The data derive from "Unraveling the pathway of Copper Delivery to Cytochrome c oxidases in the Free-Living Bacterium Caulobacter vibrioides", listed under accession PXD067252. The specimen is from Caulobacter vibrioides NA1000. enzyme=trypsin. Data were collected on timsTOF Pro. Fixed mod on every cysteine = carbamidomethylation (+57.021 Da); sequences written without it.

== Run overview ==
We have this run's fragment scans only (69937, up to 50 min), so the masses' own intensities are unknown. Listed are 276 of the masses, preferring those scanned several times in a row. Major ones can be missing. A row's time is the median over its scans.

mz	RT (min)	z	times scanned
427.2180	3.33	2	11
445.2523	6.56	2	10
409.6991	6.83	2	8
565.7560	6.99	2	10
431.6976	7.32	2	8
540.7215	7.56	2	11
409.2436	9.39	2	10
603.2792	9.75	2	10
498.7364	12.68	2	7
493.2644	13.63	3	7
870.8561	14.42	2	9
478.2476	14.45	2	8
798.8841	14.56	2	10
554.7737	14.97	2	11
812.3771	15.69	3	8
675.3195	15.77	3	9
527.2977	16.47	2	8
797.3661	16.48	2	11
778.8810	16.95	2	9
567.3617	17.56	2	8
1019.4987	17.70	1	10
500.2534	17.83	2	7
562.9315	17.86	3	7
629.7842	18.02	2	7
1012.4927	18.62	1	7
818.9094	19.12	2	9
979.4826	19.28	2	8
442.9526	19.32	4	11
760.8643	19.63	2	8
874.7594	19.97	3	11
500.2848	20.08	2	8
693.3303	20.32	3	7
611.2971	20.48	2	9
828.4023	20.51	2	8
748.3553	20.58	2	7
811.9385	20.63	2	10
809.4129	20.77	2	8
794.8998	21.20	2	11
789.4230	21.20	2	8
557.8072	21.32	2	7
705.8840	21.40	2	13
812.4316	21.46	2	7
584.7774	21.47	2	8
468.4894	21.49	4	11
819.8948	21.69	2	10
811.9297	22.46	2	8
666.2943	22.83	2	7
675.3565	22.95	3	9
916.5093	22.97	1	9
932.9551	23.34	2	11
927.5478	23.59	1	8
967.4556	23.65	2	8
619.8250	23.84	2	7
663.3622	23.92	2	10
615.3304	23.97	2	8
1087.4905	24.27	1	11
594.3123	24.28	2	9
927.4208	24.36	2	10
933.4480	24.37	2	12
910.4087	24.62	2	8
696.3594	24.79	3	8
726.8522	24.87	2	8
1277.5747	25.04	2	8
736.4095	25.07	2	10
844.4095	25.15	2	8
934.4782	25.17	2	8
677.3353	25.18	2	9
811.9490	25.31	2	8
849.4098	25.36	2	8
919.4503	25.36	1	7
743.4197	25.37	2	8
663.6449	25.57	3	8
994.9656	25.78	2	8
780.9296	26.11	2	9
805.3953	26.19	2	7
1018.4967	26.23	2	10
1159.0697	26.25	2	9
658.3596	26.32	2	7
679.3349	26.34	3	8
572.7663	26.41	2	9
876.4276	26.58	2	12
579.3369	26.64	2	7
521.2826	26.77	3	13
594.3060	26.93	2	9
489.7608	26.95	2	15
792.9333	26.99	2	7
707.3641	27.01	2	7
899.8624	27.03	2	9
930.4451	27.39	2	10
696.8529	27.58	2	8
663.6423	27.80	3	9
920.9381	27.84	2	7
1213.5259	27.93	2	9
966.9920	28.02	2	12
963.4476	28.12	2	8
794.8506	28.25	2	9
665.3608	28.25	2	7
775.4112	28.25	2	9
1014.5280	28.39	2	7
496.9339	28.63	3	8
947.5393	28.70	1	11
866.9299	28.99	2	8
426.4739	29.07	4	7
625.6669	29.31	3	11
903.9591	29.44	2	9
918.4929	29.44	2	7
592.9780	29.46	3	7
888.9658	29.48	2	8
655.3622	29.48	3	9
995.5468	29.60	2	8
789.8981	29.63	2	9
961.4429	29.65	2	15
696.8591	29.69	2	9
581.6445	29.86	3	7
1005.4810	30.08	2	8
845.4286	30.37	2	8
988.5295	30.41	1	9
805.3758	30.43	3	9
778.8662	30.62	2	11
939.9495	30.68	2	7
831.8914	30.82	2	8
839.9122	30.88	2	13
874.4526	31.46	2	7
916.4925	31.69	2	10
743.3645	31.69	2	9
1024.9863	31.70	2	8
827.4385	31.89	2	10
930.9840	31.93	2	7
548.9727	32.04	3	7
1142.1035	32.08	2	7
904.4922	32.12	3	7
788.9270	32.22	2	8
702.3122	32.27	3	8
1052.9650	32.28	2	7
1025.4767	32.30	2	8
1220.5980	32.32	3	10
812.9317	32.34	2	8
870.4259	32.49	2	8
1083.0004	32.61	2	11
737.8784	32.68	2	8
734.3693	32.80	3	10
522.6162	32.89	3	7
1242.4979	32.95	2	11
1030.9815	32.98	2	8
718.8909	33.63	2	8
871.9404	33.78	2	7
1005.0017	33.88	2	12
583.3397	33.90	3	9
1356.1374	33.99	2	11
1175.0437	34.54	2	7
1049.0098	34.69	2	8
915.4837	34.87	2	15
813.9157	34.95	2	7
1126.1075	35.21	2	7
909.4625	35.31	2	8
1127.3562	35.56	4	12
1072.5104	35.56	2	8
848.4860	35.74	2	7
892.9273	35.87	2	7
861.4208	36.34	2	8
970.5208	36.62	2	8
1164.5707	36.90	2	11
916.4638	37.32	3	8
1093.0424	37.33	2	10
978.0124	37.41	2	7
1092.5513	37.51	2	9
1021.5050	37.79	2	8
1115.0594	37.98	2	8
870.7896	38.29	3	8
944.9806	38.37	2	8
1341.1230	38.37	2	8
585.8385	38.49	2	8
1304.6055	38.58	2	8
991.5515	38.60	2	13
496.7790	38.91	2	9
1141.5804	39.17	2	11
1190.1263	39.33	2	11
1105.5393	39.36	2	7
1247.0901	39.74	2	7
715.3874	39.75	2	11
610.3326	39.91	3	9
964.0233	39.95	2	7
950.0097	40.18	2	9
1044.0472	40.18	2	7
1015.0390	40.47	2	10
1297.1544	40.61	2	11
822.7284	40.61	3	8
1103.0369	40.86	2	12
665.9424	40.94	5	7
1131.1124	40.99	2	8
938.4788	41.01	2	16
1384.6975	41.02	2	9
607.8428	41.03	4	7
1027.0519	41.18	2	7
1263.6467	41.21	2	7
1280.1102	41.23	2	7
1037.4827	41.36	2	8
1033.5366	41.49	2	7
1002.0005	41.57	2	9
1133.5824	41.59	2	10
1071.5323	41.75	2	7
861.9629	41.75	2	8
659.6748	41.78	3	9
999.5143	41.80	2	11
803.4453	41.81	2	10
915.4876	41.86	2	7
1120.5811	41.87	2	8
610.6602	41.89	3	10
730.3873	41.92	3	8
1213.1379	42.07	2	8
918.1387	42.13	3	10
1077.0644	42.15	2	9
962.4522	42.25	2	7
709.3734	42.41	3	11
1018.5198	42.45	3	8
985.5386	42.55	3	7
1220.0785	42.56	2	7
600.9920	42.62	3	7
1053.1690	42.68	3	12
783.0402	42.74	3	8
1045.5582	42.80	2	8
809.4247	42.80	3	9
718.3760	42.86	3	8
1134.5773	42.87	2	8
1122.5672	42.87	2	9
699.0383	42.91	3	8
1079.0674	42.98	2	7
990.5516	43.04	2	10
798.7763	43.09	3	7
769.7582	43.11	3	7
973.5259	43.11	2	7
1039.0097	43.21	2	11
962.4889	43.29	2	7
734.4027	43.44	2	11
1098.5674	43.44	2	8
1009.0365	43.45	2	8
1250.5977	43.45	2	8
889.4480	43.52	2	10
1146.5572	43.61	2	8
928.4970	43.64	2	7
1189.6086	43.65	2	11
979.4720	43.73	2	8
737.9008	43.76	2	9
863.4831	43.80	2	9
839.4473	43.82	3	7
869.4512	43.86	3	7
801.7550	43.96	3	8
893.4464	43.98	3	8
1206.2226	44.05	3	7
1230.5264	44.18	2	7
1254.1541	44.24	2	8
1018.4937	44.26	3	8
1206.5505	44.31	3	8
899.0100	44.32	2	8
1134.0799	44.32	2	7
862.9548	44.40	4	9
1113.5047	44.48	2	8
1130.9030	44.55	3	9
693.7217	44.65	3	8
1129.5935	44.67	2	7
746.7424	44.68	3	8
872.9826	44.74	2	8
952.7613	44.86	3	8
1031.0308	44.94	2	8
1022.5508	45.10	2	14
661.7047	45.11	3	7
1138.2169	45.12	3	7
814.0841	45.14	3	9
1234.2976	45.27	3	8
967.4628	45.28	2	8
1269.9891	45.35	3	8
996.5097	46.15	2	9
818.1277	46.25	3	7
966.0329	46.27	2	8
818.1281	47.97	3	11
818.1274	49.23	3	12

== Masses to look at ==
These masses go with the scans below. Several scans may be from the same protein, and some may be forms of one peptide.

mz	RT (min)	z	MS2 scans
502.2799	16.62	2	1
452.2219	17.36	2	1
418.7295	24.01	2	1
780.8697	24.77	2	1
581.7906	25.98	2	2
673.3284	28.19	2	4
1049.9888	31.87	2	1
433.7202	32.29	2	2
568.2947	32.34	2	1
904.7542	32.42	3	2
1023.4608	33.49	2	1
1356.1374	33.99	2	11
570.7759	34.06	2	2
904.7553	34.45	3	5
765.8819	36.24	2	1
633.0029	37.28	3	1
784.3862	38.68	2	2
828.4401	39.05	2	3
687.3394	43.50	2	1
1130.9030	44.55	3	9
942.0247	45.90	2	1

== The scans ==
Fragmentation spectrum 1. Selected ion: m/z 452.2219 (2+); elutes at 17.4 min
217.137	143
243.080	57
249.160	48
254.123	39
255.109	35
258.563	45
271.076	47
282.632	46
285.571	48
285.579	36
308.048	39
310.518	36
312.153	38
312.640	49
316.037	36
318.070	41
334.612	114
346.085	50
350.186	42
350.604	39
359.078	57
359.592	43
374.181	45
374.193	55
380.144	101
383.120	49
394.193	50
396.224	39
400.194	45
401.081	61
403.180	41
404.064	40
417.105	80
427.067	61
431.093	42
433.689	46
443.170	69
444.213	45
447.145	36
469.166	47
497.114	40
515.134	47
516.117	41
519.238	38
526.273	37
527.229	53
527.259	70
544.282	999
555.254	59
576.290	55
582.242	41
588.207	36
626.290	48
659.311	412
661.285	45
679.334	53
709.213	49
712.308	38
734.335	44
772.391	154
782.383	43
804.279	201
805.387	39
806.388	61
Candidate sequences:
1. MIDPQSGR (confidence 90%)
Protein: Fe-S cluster assembly ABC-type transport system, permease and ATPase components (CCNA_01374, A0A0H3C7S0)
Peaks accounted for:
217.137,a2
526.273,y5-H2O
527.259,y5-NH3
544.282,y5
659.311,y6
712.308,b7-NH3
772.391,y7

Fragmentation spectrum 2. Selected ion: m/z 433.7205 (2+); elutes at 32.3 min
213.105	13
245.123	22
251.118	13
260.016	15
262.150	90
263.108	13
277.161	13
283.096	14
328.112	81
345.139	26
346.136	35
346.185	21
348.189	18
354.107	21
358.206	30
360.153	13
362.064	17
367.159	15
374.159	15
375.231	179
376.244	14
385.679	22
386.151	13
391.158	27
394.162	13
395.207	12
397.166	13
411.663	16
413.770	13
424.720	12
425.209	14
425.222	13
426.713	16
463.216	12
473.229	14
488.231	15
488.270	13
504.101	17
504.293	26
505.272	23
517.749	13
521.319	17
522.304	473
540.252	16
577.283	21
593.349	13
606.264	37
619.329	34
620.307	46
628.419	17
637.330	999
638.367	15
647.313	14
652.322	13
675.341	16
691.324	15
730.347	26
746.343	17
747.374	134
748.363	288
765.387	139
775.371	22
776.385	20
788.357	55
Candidate sequences:
1. TQDFISR (confidence 99%)
Protein: TonB-dependent receptor (CCNA_00210, A0A0H3C4Q2)
Peaks accounted for:
245.123,y2-NH3
262.150,y2
328.112,b3-NH3
345.139,b3
348.189,internal FIS
358.206,y3-NH3
375.231,y3
391.158,internal QDF
424.720,precursor-H2O(2+)
425.209,precursor-NH3(2+)
425.222,precursor-H2O(2+) iso1
463.216,internal DFIS
504.293,y4-H2O
505.272,y4-NH3
522.304,y4
620.307,y5-NH3
637.330,y5
747.374,y6-H2O
748.363,y6-NH3
765.387,y6

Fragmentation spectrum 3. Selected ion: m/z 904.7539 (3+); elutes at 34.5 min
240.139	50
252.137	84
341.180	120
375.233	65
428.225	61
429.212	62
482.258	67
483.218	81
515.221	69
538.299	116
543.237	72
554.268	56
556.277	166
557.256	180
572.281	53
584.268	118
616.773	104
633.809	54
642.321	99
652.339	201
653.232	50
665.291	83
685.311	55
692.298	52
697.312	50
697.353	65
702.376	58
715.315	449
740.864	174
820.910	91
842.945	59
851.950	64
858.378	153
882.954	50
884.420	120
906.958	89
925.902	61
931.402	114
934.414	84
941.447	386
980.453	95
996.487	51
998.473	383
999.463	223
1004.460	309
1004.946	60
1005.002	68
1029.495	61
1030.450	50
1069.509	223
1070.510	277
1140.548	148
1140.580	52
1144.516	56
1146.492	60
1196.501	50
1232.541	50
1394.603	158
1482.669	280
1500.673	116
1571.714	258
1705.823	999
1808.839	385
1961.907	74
Candidate sequences:
1. VDVN[Deamidated]QGTTDVDSPTAAAAGGTMNYVTR (confidence 40%)
2. VDVNQ[Deamidated]GTTDVDSPTAAAAGGTMNYVTR (confidence 35%)
3. VDVNQGTTDVDSPTAAAAGGTMNYVTR via the M+1 peak (confidence 20%)
Protein: TonB-dependent receptor (CCNA_00210, A0A0H3C4Q2)
Peaks accounted for (top candidate):
341.180,internal PTAA
375.233,y3
538.299,y4
557.256,b5
652.339,y5
697.312,b7-H2O
715.315,b7
740.864,y15(2+)
884.420,y7
931.402,b9
941.447,y8
980.453,y9-H2O
998.473,y9
999.463,y20(2+)
1030.450,b10
1069.509,y10
1070.510,y10 iso1
1140.548,y11
1232.541,b12

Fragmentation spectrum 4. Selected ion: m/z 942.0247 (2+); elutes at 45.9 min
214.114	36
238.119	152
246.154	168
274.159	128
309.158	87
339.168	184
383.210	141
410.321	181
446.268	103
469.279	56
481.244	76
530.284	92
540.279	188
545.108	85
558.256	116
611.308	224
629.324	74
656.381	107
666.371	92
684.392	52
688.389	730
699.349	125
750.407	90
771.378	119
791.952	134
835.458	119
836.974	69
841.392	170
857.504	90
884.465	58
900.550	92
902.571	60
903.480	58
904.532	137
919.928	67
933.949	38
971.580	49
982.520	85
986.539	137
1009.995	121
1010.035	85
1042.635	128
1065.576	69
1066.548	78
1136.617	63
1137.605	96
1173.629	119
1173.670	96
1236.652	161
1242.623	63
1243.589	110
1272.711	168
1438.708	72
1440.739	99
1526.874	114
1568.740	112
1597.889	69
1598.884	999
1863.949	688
Candidate sequences:
1. AAAAPASAVMAALVELSLAR (confidence 99%)
Protein: DNA recombination-mediator protein A, SMF family (dprA, A0A0H3C9B5)
Peaks accounted for:
214.114,b3
246.154,y2
446.268,y4
540.279,b7
611.308,b8
688.389,y6
835.458,y17(2+)
900.550,y8
971.580,y9
1042.635,y10
1173.670,y11
1272.711,y12
1598.884,y16

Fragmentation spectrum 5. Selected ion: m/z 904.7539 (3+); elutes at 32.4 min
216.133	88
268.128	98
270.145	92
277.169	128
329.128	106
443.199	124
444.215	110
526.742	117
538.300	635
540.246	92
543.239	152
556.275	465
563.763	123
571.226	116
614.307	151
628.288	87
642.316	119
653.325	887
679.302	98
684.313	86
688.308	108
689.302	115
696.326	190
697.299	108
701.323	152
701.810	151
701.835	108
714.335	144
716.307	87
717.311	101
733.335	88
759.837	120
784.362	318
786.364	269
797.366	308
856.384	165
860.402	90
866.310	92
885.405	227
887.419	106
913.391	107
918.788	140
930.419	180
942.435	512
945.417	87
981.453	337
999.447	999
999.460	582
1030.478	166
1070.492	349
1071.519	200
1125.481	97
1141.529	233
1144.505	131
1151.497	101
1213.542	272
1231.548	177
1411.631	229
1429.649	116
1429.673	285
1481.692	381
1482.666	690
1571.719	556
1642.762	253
Candidate sequences:
1. VDVNQGTTDVDSPTAAAAGGTMN[Deamidated]YVTR (confidence 99%)
Protein: TonB-dependent receptor (CCNA_00210, A0A0H3C4Q2)
Peaks accounted for:
270.145,internal PTA
526.742,y10-H2O(2+)
538.300,y4
556.275,b5
642.316,y13(2+)
653.325,y5
684.313,y14-NH3(2+)
696.326,b7-H2O
714.335,b7
784.362,y6
797.366,b8-H2O
885.405,y7
913.391,b9-NH3
930.419,b9
942.435,y8
981.453,y9-H2O
999.460,y9
1070.492,y10
1141.529,y11
1144.505,b11
1213.542,b12-H2O
1231.548,b12
1411.631,b14-H2O
1429.649,b14
1481.692,y15
1482.666,b15-H2O
1571.719,b16
1642.762,b17

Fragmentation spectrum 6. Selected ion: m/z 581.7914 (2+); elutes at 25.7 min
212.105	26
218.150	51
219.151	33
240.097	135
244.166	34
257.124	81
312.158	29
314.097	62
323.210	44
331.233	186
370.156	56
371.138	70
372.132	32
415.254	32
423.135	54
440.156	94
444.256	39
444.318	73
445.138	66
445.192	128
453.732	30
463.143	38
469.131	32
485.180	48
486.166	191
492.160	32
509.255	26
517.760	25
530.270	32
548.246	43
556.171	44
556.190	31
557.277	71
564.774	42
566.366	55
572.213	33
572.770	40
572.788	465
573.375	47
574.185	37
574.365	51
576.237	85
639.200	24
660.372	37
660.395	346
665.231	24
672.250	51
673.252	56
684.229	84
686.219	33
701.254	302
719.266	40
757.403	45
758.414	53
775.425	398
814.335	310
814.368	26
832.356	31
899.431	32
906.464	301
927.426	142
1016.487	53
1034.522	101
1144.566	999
Candidate sequences:
1. QQMDSELIAK (confidence 99%)
Protein: TonB-dependent receptor (CCNA_00210, A0A0H3C4Q2)
Peaks accounted for:
218.150,y2
240.097,b2-NH3
257.124,b2
331.233,y3
370.156,b3-H2O
371.138,b3-NH3
444.318,y4
445.192,internal DSEL
453.732,y8(2+)
485.180,b4-H2O
486.166,b4-NH3
509.255,y9-NH3(2+)
517.760,y9(2+)
572.213,b5-H2O
572.788,precursor-H2O(2+)
660.395,y6
701.254,b6-H2O
719.266,b6
757.403,y7-H2O
775.425,y7
814.335,b7-H2O
832.356,b7
906.464,y8
927.426,b8-H2O
1016.487,b9
1034.522,y9

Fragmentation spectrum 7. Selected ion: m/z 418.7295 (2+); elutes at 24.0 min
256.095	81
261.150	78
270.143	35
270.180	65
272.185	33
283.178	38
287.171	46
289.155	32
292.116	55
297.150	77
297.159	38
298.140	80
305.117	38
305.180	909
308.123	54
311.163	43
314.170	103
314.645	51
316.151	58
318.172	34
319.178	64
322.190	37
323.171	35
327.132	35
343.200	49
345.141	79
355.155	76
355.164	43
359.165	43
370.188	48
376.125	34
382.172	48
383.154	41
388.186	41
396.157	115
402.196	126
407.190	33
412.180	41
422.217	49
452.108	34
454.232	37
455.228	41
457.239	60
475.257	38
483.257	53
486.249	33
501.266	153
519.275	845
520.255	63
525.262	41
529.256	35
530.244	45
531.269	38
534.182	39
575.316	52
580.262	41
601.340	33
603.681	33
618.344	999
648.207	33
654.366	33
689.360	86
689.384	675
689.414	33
Candidate sequences:
1. FAVVDTGK (confidence 95%)
Protein: TonB-dependent receptor (CCNA_00210, A0A0H3C4Q2)
Peaks accounted for:
270.180,internal AVV
287.171,y3-H2O
298.140,internal VDT-H2O
305.180,y3
314.170,internal VVD
316.151,internal VDT
402.196,y4-H2O
501.266,y5-H2O
519.275,y5
618.344,y6
689.384,y7

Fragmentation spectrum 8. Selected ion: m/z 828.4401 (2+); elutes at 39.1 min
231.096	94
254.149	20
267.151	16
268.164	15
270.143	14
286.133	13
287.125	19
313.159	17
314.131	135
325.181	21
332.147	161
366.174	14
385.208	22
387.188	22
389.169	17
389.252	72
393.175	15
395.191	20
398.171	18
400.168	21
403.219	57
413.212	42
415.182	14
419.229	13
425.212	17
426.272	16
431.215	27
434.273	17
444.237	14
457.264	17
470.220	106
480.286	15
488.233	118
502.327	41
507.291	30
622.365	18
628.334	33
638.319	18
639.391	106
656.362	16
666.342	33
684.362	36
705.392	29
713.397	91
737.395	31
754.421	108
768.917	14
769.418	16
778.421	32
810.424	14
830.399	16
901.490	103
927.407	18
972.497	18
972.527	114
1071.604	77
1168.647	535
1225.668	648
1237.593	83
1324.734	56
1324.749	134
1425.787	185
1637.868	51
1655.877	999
Candidate sequences:
1. TETVGPVAFDHLLTR (confidence 80%)
2. TETVGPVAFDHLITR (confidence 20%)
Protein: DNA recombination-mediator protein A, SMF family (dprA, A0A0H3C9B5)
Peaks accounted for (top candidate):
231.096,b2
254.149,internal VGP
268.164,internal PVA
314.131,b3-H2O
332.147,b3
387.188,internal ETVG
389.252,y3
403.219,a4
431.215,b4
470.220,b5-H2O
488.233,b5
502.327,y4
622.365,y5-NH3
639.391,y5
656.362,a7
666.342,b7-H2O
684.362,b7
713.397,y13(2+)
737.395,b8-H2O
754.421,y6
768.917,y14-H2O(2+)
769.418,y14-NH3(2+)
901.490,y7
972.527,y8
1071.604,y9
1168.647,y10
1225.668,y11
1324.734,y12
1425.787,y13
1655.877,precursor

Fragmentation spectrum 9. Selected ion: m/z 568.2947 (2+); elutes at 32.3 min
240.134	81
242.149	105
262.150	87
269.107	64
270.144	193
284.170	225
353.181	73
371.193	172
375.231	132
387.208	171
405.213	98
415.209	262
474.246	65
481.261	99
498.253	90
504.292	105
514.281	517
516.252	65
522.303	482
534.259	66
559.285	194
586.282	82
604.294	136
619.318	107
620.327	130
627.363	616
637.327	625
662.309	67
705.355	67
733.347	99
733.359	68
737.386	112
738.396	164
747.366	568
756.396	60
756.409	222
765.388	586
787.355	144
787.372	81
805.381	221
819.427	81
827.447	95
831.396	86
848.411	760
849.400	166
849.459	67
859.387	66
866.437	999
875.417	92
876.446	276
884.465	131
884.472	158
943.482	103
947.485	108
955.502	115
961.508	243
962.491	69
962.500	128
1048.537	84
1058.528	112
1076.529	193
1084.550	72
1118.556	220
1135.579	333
Against scan 2, this peptide measures about 269.15 Da heavier. Shared peaks include scan 2's y2, y3, y4, y5 and y6.
Candidate sequences:
1. SSIT[Dehydrated]QDFISR (confidence 85%)
Protein: TonB-dependent receptor (CCNA_00210, A0A0H3C4Q2)
Peaks accounted for:
262.150,y2
270.144,b3-H2O
353.181,b4-H2O
371.193,b4
375.231,y3
481.261,y8(2+)
504.292,y4-H2O
516.252,y9-NH3(2+)
522.303,y4
559.285,precursor-H2O(2+)
619.318,y5-H2O
637.327,y5
747.366,y6-H2O
765.388,y6
831.396,y7-NH3
848.411,y7
943.482,y8-H2O
961.508,y8
1048.537,y9
1135.579,precursor

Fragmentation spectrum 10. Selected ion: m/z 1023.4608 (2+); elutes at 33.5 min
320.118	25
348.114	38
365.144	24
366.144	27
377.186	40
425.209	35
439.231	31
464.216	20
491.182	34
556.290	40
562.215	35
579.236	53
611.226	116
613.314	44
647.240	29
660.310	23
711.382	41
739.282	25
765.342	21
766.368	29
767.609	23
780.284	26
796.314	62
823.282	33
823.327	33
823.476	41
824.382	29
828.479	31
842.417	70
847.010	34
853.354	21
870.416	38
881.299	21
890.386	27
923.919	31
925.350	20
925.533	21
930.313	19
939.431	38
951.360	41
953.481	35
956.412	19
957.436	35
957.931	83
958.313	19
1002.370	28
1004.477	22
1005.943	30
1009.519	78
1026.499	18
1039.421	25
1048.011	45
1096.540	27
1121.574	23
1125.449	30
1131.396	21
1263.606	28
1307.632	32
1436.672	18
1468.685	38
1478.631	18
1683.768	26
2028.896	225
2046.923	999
Candidate sequences:
1. KPYNDFGVTVEGQYGEEN (confidence 90%)
Protein: TonB-dependent receptor (CCNA_00210, A0A0H3C4Q2)
Peaks accounted for:
611.226,y5
739.282,y6
765.342,b6
796.314,y7
925.350,y8
957.436,b17(2+)
1004.477,b9-H2O
1121.574,b10
1125.449,y10
1307.632,b12

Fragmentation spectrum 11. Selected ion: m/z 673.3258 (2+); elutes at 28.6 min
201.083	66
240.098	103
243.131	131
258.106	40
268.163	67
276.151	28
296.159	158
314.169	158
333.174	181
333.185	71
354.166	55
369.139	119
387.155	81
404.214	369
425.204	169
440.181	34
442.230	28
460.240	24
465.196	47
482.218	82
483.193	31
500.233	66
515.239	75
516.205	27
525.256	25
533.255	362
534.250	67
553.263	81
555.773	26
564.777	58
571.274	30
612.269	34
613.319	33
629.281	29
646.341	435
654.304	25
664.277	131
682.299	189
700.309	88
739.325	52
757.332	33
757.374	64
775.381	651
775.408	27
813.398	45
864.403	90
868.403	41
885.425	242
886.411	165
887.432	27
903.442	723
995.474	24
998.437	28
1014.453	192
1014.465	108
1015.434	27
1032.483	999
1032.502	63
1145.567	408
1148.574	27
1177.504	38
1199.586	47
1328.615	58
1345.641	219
Candidate sequences:
1. EAIEQELEAGEK (confidence 99%)
Protein: DNA recombination-mediator protein A, SMF family (dprA, A0A0H3C9B5)
Peaks accounted for:
201.083,b2
240.098,internal EQ-H2O
243.131,internal IE
258.106,internal EQ
276.151,y2
296.159,b3-H2O
314.169,b3
333.174,y3
404.214,y4
425.204,b4-H2O
442.230,internal AIEQ
500.233,internal IEQE
515.239,y5-H2O
533.255,y5
553.263,b5-H2O
564.777,y10-NH3(2+)
571.274,b5
646.341,y6
682.299,b6-H2O
700.309,b6
757.374,y7-H2O
775.381,y7
813.398,b7
885.425,y8-H2O
886.411,y8-NH3
903.442,y8
995.474,b9-H2O
1014.465,y9-H2O
1032.483,y9
1145.567,y10
1199.586,y11-NH3
1345.641,precursor

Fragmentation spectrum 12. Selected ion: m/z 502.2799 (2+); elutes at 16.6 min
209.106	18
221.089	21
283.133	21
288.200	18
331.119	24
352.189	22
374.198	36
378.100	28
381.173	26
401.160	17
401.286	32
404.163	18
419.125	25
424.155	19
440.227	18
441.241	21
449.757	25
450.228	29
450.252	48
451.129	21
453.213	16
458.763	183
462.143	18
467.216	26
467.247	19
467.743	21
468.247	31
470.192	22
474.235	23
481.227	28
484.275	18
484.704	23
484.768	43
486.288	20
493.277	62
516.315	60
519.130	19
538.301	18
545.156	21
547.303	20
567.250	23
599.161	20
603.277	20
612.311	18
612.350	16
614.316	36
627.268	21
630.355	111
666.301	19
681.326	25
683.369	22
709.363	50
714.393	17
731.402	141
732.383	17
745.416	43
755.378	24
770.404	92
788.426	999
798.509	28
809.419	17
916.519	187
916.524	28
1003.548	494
Candidate sequences:
1. SKGTNDLIR (confidence 99%)
Protein: DNA recombination-mediator protein A, SMF family (dprA, A0A0H3C9B5)
Peaks accounted for:
288.200,y2
374.198,b4
401.286,y3
449.757,y8-H2O(2+)
450.252,y8-NH3(2+)
458.763,y8(2+)
493.277,precursor-H2O(2+)
516.315,y4
603.277,b6
612.350,y5-H2O
630.355,y5
731.402,y6
788.426,y7
916.519,y8
1003.548,precursor

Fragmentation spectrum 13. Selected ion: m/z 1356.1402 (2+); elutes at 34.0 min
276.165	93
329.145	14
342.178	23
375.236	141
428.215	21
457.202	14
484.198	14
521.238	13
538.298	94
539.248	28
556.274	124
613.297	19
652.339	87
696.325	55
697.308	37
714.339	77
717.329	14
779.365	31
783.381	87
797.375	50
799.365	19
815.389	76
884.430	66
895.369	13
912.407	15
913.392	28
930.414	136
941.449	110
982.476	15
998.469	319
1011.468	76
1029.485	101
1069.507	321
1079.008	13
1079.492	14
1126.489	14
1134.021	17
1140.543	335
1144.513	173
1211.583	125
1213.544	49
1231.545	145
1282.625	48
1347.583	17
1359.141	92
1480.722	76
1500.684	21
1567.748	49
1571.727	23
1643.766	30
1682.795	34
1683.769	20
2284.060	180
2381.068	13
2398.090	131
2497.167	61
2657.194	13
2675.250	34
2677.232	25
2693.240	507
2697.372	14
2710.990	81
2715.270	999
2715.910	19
Relative to scan 5, the neutral mass is about 0.97 Da lighter. The peaks in common include that scan's b5, b7, b9, b11, b12, b16 and y4. Shifted by that mass: that scan's y5 to 652.339, y6 to 783.381, y7 to 884.430, y8 to 941.449, y9 to 998.469.
Candidate sequences:
1. VDVNQGTTDVDSPTAAAAGGTMNYVTR (confidence 99%)
Protein: TonB-dependent receptor (CCNA_00210, A0A0H3C4Q2)
Peaks accounted for:
276.165,y2
329.145,internal DVN
342.178,internal VNQ
375.236,y3
428.215,b4
457.202,internal DVNQ
538.298,y4
539.248,b5-NH3
556.274,b5
613.297,b6
652.339,y5
696.325,b7-H2O
697.308,b7-NH3
714.339,b7
783.381,y6
797.375,b8-H2O
815.389,b8
884.430,y7
912.407,b9-H2O
913.392,b9-NH3
930.414,b9
941.449,y8
998.469,y9
1011.468,b10-H2O
1029.485,b10
1069.507,y10
1126.489,b11-H2O
1134.021,y23-NH3(2+)
1140.543,y11
1144.513,b11
1211.583,y12
1213.544,b12-H2O
1231.545,b12
1282.625,y13
1480.722,y15
1500.684,b15
1567.748,y16
1571.727,b16
1682.795,y17
2284.060,y23
2381.068,y24-NH3
2398.090,y24
2497.167,y25

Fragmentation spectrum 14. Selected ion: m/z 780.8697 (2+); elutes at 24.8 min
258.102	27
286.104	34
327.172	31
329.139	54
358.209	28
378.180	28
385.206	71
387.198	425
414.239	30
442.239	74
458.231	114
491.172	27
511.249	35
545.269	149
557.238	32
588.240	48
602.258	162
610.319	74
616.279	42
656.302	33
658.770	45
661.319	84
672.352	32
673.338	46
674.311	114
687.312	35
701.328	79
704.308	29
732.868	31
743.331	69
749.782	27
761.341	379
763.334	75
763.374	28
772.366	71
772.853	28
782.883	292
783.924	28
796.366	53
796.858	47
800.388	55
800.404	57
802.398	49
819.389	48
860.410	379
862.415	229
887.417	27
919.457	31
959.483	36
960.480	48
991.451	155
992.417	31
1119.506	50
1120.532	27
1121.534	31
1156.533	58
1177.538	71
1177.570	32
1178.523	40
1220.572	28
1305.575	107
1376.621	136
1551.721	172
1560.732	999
Candidate sequences:
1. LAAEGCVVSESAPDR (confidence 99%)
Protein: DNA recombination-mediator protein A, SMF family (dprA, A0A0H3C9B5)
Peaks accounted for:
385.206,b4
387.198,y3
458.231,y4
545.269,y5
602.258,b6
656.302,y6-H2O
674.311,y6
701.328,b7
743.331,y7-H2O
761.341,y7
772.366,precursor-NH3(2+)
800.404,b8
860.410,y8
887.417,b9
959.483,y9
1119.506,y10
1156.533,b12-H2O
1305.575,y12
1376.621,y13
1560.732,precursor

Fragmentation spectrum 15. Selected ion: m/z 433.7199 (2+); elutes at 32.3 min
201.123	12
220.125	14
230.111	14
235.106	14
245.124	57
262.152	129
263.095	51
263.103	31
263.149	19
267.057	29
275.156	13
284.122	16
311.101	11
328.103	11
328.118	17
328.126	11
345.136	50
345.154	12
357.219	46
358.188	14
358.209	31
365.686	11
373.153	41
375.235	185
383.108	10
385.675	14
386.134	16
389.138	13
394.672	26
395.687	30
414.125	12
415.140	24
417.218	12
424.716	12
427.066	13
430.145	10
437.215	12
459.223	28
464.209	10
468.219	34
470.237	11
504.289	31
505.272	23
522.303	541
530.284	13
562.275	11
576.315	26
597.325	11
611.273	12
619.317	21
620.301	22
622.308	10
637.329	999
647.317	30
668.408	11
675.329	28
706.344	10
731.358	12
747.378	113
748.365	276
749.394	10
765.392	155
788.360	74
The same precursor as scan 2 and at about the same time. Shared peaks include that scan's b3, y2, y3, y4, y5 and y6.
Candidate sequences:
1. TQDFISR (confidence 99%)
Protein: TonB-dependent receptor (CCNA_00210, A0A0H3C4Q2)
Peaks accounted for:
201.123,internal IS
230.111,b2
235.106,internal DF-CO
245.124,y2-NH3
262.152,y2
263.103,internal DF
328.118,b3-NH3
345.136,b3
357.219,y3-H2O
358.209,y3-NH3
375.235,y3
424.716,precursor-H2O(2+)
504.289,y4-H2O
505.272,y4-NH3
522.303,y4
619.317,y5-H2O
620.301,y5-NH3
637.329,y5
747.378,y6-H2O
748.365,y6-NH3
765.392,y6

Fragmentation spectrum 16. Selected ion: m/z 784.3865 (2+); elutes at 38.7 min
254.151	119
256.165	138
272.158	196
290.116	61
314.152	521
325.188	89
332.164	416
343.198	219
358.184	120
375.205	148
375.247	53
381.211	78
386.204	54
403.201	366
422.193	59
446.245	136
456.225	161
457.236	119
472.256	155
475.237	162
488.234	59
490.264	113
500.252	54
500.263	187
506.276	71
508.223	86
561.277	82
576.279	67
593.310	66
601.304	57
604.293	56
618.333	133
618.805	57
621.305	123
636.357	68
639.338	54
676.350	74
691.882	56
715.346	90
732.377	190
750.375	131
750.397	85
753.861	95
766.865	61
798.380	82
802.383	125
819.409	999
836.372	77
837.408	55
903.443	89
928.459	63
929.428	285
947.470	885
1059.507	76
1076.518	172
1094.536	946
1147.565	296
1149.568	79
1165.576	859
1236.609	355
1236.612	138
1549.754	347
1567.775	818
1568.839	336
Candidate sequences: none found

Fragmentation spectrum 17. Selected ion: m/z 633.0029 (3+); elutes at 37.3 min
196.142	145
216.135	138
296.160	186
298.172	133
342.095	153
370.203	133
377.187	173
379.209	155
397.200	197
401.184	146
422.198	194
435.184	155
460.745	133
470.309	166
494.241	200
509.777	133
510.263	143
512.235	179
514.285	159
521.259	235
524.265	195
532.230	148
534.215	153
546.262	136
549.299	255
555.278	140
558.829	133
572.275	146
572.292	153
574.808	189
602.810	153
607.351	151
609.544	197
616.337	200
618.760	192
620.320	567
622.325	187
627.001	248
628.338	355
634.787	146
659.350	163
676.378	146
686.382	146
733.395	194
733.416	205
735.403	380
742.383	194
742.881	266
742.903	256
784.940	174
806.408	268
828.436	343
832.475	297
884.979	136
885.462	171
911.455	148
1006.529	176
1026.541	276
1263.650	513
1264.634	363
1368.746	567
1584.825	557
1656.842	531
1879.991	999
Candidate sequences:
1. QLATDLGTAGHVIVSGMAR (confidence 99%)
Protein: DNA recombination-mediator protein A, SMF family (dprA, A0A0H3C9B5)
Peaks accounted for:
296.160,b3-NH3
512.235,b5-NH3
521.259,y5
524.265,b11-H2O(2+)
549.299,y11(2+)
620.320,y6
627.001,precursor-H2O(3+)
628.338,y13(2+)
733.395,y7
742.383,y15(2+)
742.881,y15(2+) iso1
828.436,y17(2+)
832.475,y8
884.979,y18(2+)
911.455,b10-NH3
1026.541,y10
1368.746,y14
1584.825,y16

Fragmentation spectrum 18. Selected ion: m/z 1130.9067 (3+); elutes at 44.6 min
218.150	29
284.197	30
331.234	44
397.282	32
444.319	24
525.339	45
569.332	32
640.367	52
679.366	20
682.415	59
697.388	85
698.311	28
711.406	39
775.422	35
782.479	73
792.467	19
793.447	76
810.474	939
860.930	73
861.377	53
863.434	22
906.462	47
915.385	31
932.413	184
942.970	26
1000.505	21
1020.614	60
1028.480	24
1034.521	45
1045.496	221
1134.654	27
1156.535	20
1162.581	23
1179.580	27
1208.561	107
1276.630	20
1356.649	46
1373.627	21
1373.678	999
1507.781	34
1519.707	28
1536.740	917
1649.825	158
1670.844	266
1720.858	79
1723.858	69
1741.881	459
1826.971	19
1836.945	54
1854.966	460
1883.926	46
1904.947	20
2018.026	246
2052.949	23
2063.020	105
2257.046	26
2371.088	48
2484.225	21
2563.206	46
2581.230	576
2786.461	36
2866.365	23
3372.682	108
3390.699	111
Relative to scan 6, the neutral mass is about 2228.13 Da heavier. The peaks in common include that scan's y2, y3, y4, y7, y8 and y9.
Candidate sequences:
1. VALLQDGIPLNDSGNYAIYPNQQMDSELIAK (confidence 99%)
Protein: TonB-dependent receptor (CCNA_00210, A0A0H3C4Q2)
Peaks accounted for:
218.150,y2
284.197,b3
331.234,y3
397.282,b4
444.319,y4
525.339,b5
640.367,b6
697.388,b7
775.422,y7
782.479,a8
792.467,b8-H2O
793.447,b8-NH3
810.474,b8
860.930,y15(2+)
906.462,y8
1020.614,b10
1034.521,y9
1134.654,b11
1162.581,y10
1276.630,y11
1356.649,y12-NH3
1373.678,y12
1507.781,b15
1519.707,y13-NH3
1536.740,y13
1649.825,y14
1670.844,b16
1720.858,y15
1723.858,b17-H2O
1741.881,b17
1826.971,a18
1836.945,b18-H2O
1854.966,b18
1883.926,y16
2018.026,b19
2257.046,y20
2371.088,y21
2563.206,y23-H2O
2581.230,y23
2866.365,y26
3390.699,precursor

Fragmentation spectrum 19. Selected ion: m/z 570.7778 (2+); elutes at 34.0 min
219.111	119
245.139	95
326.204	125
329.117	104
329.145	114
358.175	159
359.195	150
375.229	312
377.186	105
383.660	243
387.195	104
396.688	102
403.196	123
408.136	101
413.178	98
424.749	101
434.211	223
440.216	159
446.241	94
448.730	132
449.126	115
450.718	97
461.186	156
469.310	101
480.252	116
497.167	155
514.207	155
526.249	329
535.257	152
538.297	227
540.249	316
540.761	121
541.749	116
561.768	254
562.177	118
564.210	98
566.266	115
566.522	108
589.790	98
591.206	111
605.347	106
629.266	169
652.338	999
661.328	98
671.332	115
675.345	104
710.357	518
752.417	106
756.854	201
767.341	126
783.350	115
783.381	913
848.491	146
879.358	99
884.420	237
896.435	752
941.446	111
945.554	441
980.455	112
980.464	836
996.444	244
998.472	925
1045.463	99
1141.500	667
Against scan 13, the neutral mass is about 1570.72 Da lighter. Recurring here: scan 13's y3, y4, y5, y6, y7, y8 and y9.
Candidate sequences:
1. AAGGTMNYVTR (confidence 99%)
Protein: TonB-dependent receptor (CCNA_00210, A0A0H3C4Q2)
Peaks accounted for:
358.175,b5
375.229,y3
434.211,y7-NH3(2+)
526.249,y10-H2O(2+)
535.257,y10(2+)
538.297,y4
561.768,precursor-H2O(2+)
652.338,y5
783.381,y6
884.420,y7
941.446,y8
980.464,y9-H2O
998.472,y9

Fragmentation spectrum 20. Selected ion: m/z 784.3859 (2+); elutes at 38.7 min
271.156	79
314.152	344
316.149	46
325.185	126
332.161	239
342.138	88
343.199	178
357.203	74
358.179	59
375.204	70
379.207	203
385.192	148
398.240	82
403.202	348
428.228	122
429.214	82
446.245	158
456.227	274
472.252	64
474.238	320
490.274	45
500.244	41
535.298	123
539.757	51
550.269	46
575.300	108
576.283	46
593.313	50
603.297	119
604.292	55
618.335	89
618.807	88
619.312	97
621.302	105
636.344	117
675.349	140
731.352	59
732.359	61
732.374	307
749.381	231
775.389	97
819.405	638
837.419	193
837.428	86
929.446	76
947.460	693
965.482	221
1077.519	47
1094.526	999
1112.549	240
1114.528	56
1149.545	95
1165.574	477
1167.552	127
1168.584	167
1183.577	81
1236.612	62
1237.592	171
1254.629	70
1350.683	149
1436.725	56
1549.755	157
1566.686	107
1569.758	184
Candidate sequences:
1. MSLAAFQSNT[Dehydrated]GVGFR (confidence 75%)
2. MSLAAFQS[Dehydrated]NTGVGFR (confidence 10%)
Protein: TonB-dependent receptor (CCNA_00210, A0A0H3C4Q2)
Peaks accounted for (top candidate):
314.152,b3-H2O
332.161,b3
342.138,internal SNT[Dehydrated]G
343.199,internal SLAA
358.179,y7-NH3(2+)
375.204,a4
379.207,y3
385.192,b4-H2O
403.202,b4
446.245,a5
456.227,b5-H2O
474.238,b5
535.298,y5
593.313,a6
603.297,b6-H2O
618.335,y6
618.807,y12(2+)
619.312,y12(2+) iso1
621.302,b6
675.349,y13(2+)
731.352,b7-H2O
732.374,y7
775.389,precursor-H2O(2+)
819.405,y8
929.446,y9-H2O
947.460,y9
1077.519,y10-NH3
1094.526,y10
1165.574,y11
1236.612,y12
1436.725,y14

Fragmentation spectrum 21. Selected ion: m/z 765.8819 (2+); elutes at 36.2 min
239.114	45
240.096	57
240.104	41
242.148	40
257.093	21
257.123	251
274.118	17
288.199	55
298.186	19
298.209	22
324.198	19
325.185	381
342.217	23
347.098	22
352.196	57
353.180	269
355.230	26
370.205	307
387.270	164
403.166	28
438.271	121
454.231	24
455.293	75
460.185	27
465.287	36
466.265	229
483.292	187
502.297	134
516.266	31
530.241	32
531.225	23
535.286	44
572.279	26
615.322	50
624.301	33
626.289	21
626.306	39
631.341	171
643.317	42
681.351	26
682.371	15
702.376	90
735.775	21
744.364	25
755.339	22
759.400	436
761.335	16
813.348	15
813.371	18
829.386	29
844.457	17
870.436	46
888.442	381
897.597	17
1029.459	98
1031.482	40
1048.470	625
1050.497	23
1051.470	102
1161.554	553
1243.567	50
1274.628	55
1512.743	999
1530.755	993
Candidate sequences:
1. QGAILCEGAEDVLR (confidence 99%)
Protein: DNA recombination-mediator protein A, SMF family (dprA, A0A0H3C9B5)
Peaks accounted for:
239.114,b3-H2O
240.096,b3-NH3
242.148,internal GAI
257.123,b3
288.199,y2
352.196,b4-H2O
353.180,b4-NH3
355.230,internal GAIL
370.205,b4
387.270,y3
403.166,internal LCE
455.293,a5
460.185,internal LCEG
465.287,b5-H2O
466.265,b5-NH3
483.292,b5
502.297,y4
572.279,y10-H2O(2+)
626.289,b6-NH3
631.341,y5
643.317,b6
702.376,y6
755.339,b7-NH3
759.400,y7
829.386,b8
870.436,y8-H2O
888.442,y8
1029.459,b10
1048.470,y9
1161.554,y10
1243.567,b12
1274.628,y11
1530.755,precursor

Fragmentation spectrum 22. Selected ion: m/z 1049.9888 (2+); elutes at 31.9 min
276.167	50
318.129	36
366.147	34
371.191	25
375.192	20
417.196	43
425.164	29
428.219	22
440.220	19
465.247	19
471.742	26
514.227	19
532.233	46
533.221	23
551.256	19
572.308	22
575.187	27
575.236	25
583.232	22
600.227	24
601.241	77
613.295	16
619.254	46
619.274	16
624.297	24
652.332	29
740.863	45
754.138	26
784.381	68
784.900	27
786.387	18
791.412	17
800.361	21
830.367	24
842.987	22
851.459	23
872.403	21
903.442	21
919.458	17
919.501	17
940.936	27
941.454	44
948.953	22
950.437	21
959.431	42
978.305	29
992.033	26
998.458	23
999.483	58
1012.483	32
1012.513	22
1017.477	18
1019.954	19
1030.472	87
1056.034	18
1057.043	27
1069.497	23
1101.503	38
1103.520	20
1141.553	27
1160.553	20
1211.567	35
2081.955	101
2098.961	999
Against scan 13, the neutral mass is about 612.30 Da lighter. Recurring here: scan 13's y2, y5, y8, y9, y10 and y12. Moved by the same mass: scan 13's b12 to 619.254 (b6 here), b16 to 959.431 (b10 here).
Candidate sequences:
1. TTDVDSPTAAAAGGTMNYVTR (confidence 99%)
Protein: TonB-dependent receptor (CCNA_00210, A0A0H3C4Q2)
Peaks accounted for:
276.167,y2
318.129,b3
417.196,b4
532.233,b5
601.241,b6-H2O
619.254,b6
652.332,y5
740.863,y15(2+)
784.381,y16(2+)
941.454,y8
948.953,y19(2+)
959.431,b10
998.458,y9
999.483,y20(2+)
1030.472,b11
1069.497,y10
1101.503,b12
1211.567,y12
2098.961,precursor

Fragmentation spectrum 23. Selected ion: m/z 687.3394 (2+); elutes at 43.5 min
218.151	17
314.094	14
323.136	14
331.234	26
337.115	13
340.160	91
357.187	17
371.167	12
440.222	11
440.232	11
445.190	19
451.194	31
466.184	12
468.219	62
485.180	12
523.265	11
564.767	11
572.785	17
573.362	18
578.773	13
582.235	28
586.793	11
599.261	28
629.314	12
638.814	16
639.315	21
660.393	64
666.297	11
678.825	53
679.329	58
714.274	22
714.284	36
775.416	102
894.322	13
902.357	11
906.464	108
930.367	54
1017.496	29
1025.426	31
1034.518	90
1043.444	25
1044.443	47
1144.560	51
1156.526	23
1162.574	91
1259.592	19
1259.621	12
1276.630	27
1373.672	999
Relative to scan 6, this peptide measures about 211.10 Da heavier. Recurring here: scan 6's y2, y3, y6, y7, y8 and y9. Moved by the same mass: scan 6's b2 to 468.219 (b4 here), b6 to 930.367 (b8 here), b7 to 1043.444 (b9 here).
Candidate sequences:
1. PNQQMDSELIAK (confidence 99%)
Protein: TonB-dependent receptor (CCNA_00210, A0A0H3C4Q2)
Peaks accounted for:
218.151,y2
323.136,b3-NH3
331.234,y3
340.160,b3
371.167,internal NQQ
440.222,a4
445.190,internal DSEL
451.194,b4-NH3
468.219,b4
572.785,y10-H2O(2+)
573.362,y5
582.235,b5-NH3
599.261,b5
638.814,y11(2+)
639.315,y11(2+) iso1
660.393,y6
678.825,precursor-NH3(2+)
679.329,precursor-NH3(2+) iso1
714.284,b6
775.416,y7
906.464,y8
930.367,b8
1017.496,y9-NH3
1025.426,b9-H2O
1034.518,y9
1043.444,b9
1144.560,y10-H2O
1156.526,b10
1162.574,y10
1259.592,y11-NH3
1276.630,y11
1373.672,precursor

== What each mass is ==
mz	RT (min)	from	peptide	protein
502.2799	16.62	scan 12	SKGTNDLIR	dprA
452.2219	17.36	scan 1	MIDPQSGR	Fe-S cluster assembly ABC-type transport system, permease and ATPase components (A0A0H3C7S0)
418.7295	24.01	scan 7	FAVVDTGK	TonB-dependent receptor (A0A0H3C4Q2)
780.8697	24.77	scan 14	LAAEGCVVSESAPDR	dprA
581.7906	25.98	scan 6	QQMDSELIAK	TonB-dependent receptor (A0A0H3C4Q2)
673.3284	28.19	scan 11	EAIEQELEAGEK	dprA
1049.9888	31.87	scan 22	TTDVDSPTAAAAGGTMNYVTR	TonB-dependent receptor (A0A0H3C4Q2)
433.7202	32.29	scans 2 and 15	TQDFISR	TonB-dependent receptor (A0A0H3C4Q2)
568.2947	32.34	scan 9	SSIT[Dehydrated]QDFISR	TonB-dependent receptor (A0A0H3C4Q2)
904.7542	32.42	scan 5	VDVNQGTTDVDSPTAAAAGGTMN[Deamidated]YVTR	TonB-dependent receptor (A0A0H3C4Q2)
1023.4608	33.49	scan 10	KPYNDFGVTVEGQYGEEN	TonB-dependent receptor (A0A0H3C4Q2)
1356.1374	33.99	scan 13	VDVNQGTTDVDSPTAAAAGGTMNYVTR	TonB-dependent receptor (A0A0H3C4Q2)
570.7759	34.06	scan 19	AAGGTMNYVTR	TonB-dependent receptor (A0A0H3C4Q2)
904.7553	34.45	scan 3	VDVN[Deamidated]QGTTDVDSPTAAAAGGTMNYVTR (modification uncertain)	TonB-dependent receptor (A0A0H3C4Q2)
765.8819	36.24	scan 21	QGAILCEGAEDVLR	dprA
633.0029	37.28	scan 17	QLATDLGTAGHVIVSGMAR	dprA
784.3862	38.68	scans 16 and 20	MSLAAFQSNT[Dehydrated]GVGFR (site uncertain)	TonB-dependent receptor (A0A0H3C4Q2)
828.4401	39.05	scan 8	TETVGPVAFDHLLTR (I or L uncertain)	dprA
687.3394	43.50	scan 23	PNQQMDSELIAK	TonB-dependent receptor (A0A0H3C4Q2)
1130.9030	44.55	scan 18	VALLQDGIPLNDSGNYAIYPNQQMDSELIAK	TonB-dependent receptor (A0A0H3C4Q2)
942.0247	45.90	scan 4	AAAAPASAVMAALVELSLAR	dprA

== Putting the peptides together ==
- Scans 2, 3, 5, 6, 7, 9, 10, 13, 15, 18, 19, 20, 22 and 23: 11 peptides of TonB-dependent receptor (CCNA_00210, A0A0H3C4Q2). These scans cover residues 60-69, 111-186, 191-198 and 261-275 of its 803 residues.
- Scans 4, 8, 11, 12, 14, 17 and 21: 7 peptides of DNA recombination-mediator protein A, SMF family (dprA, A0A0H3C9B5). These scans cover residues 20-34, 64-75, 134-152, 190-204, 262-284 and 333-352 of its 365 residues.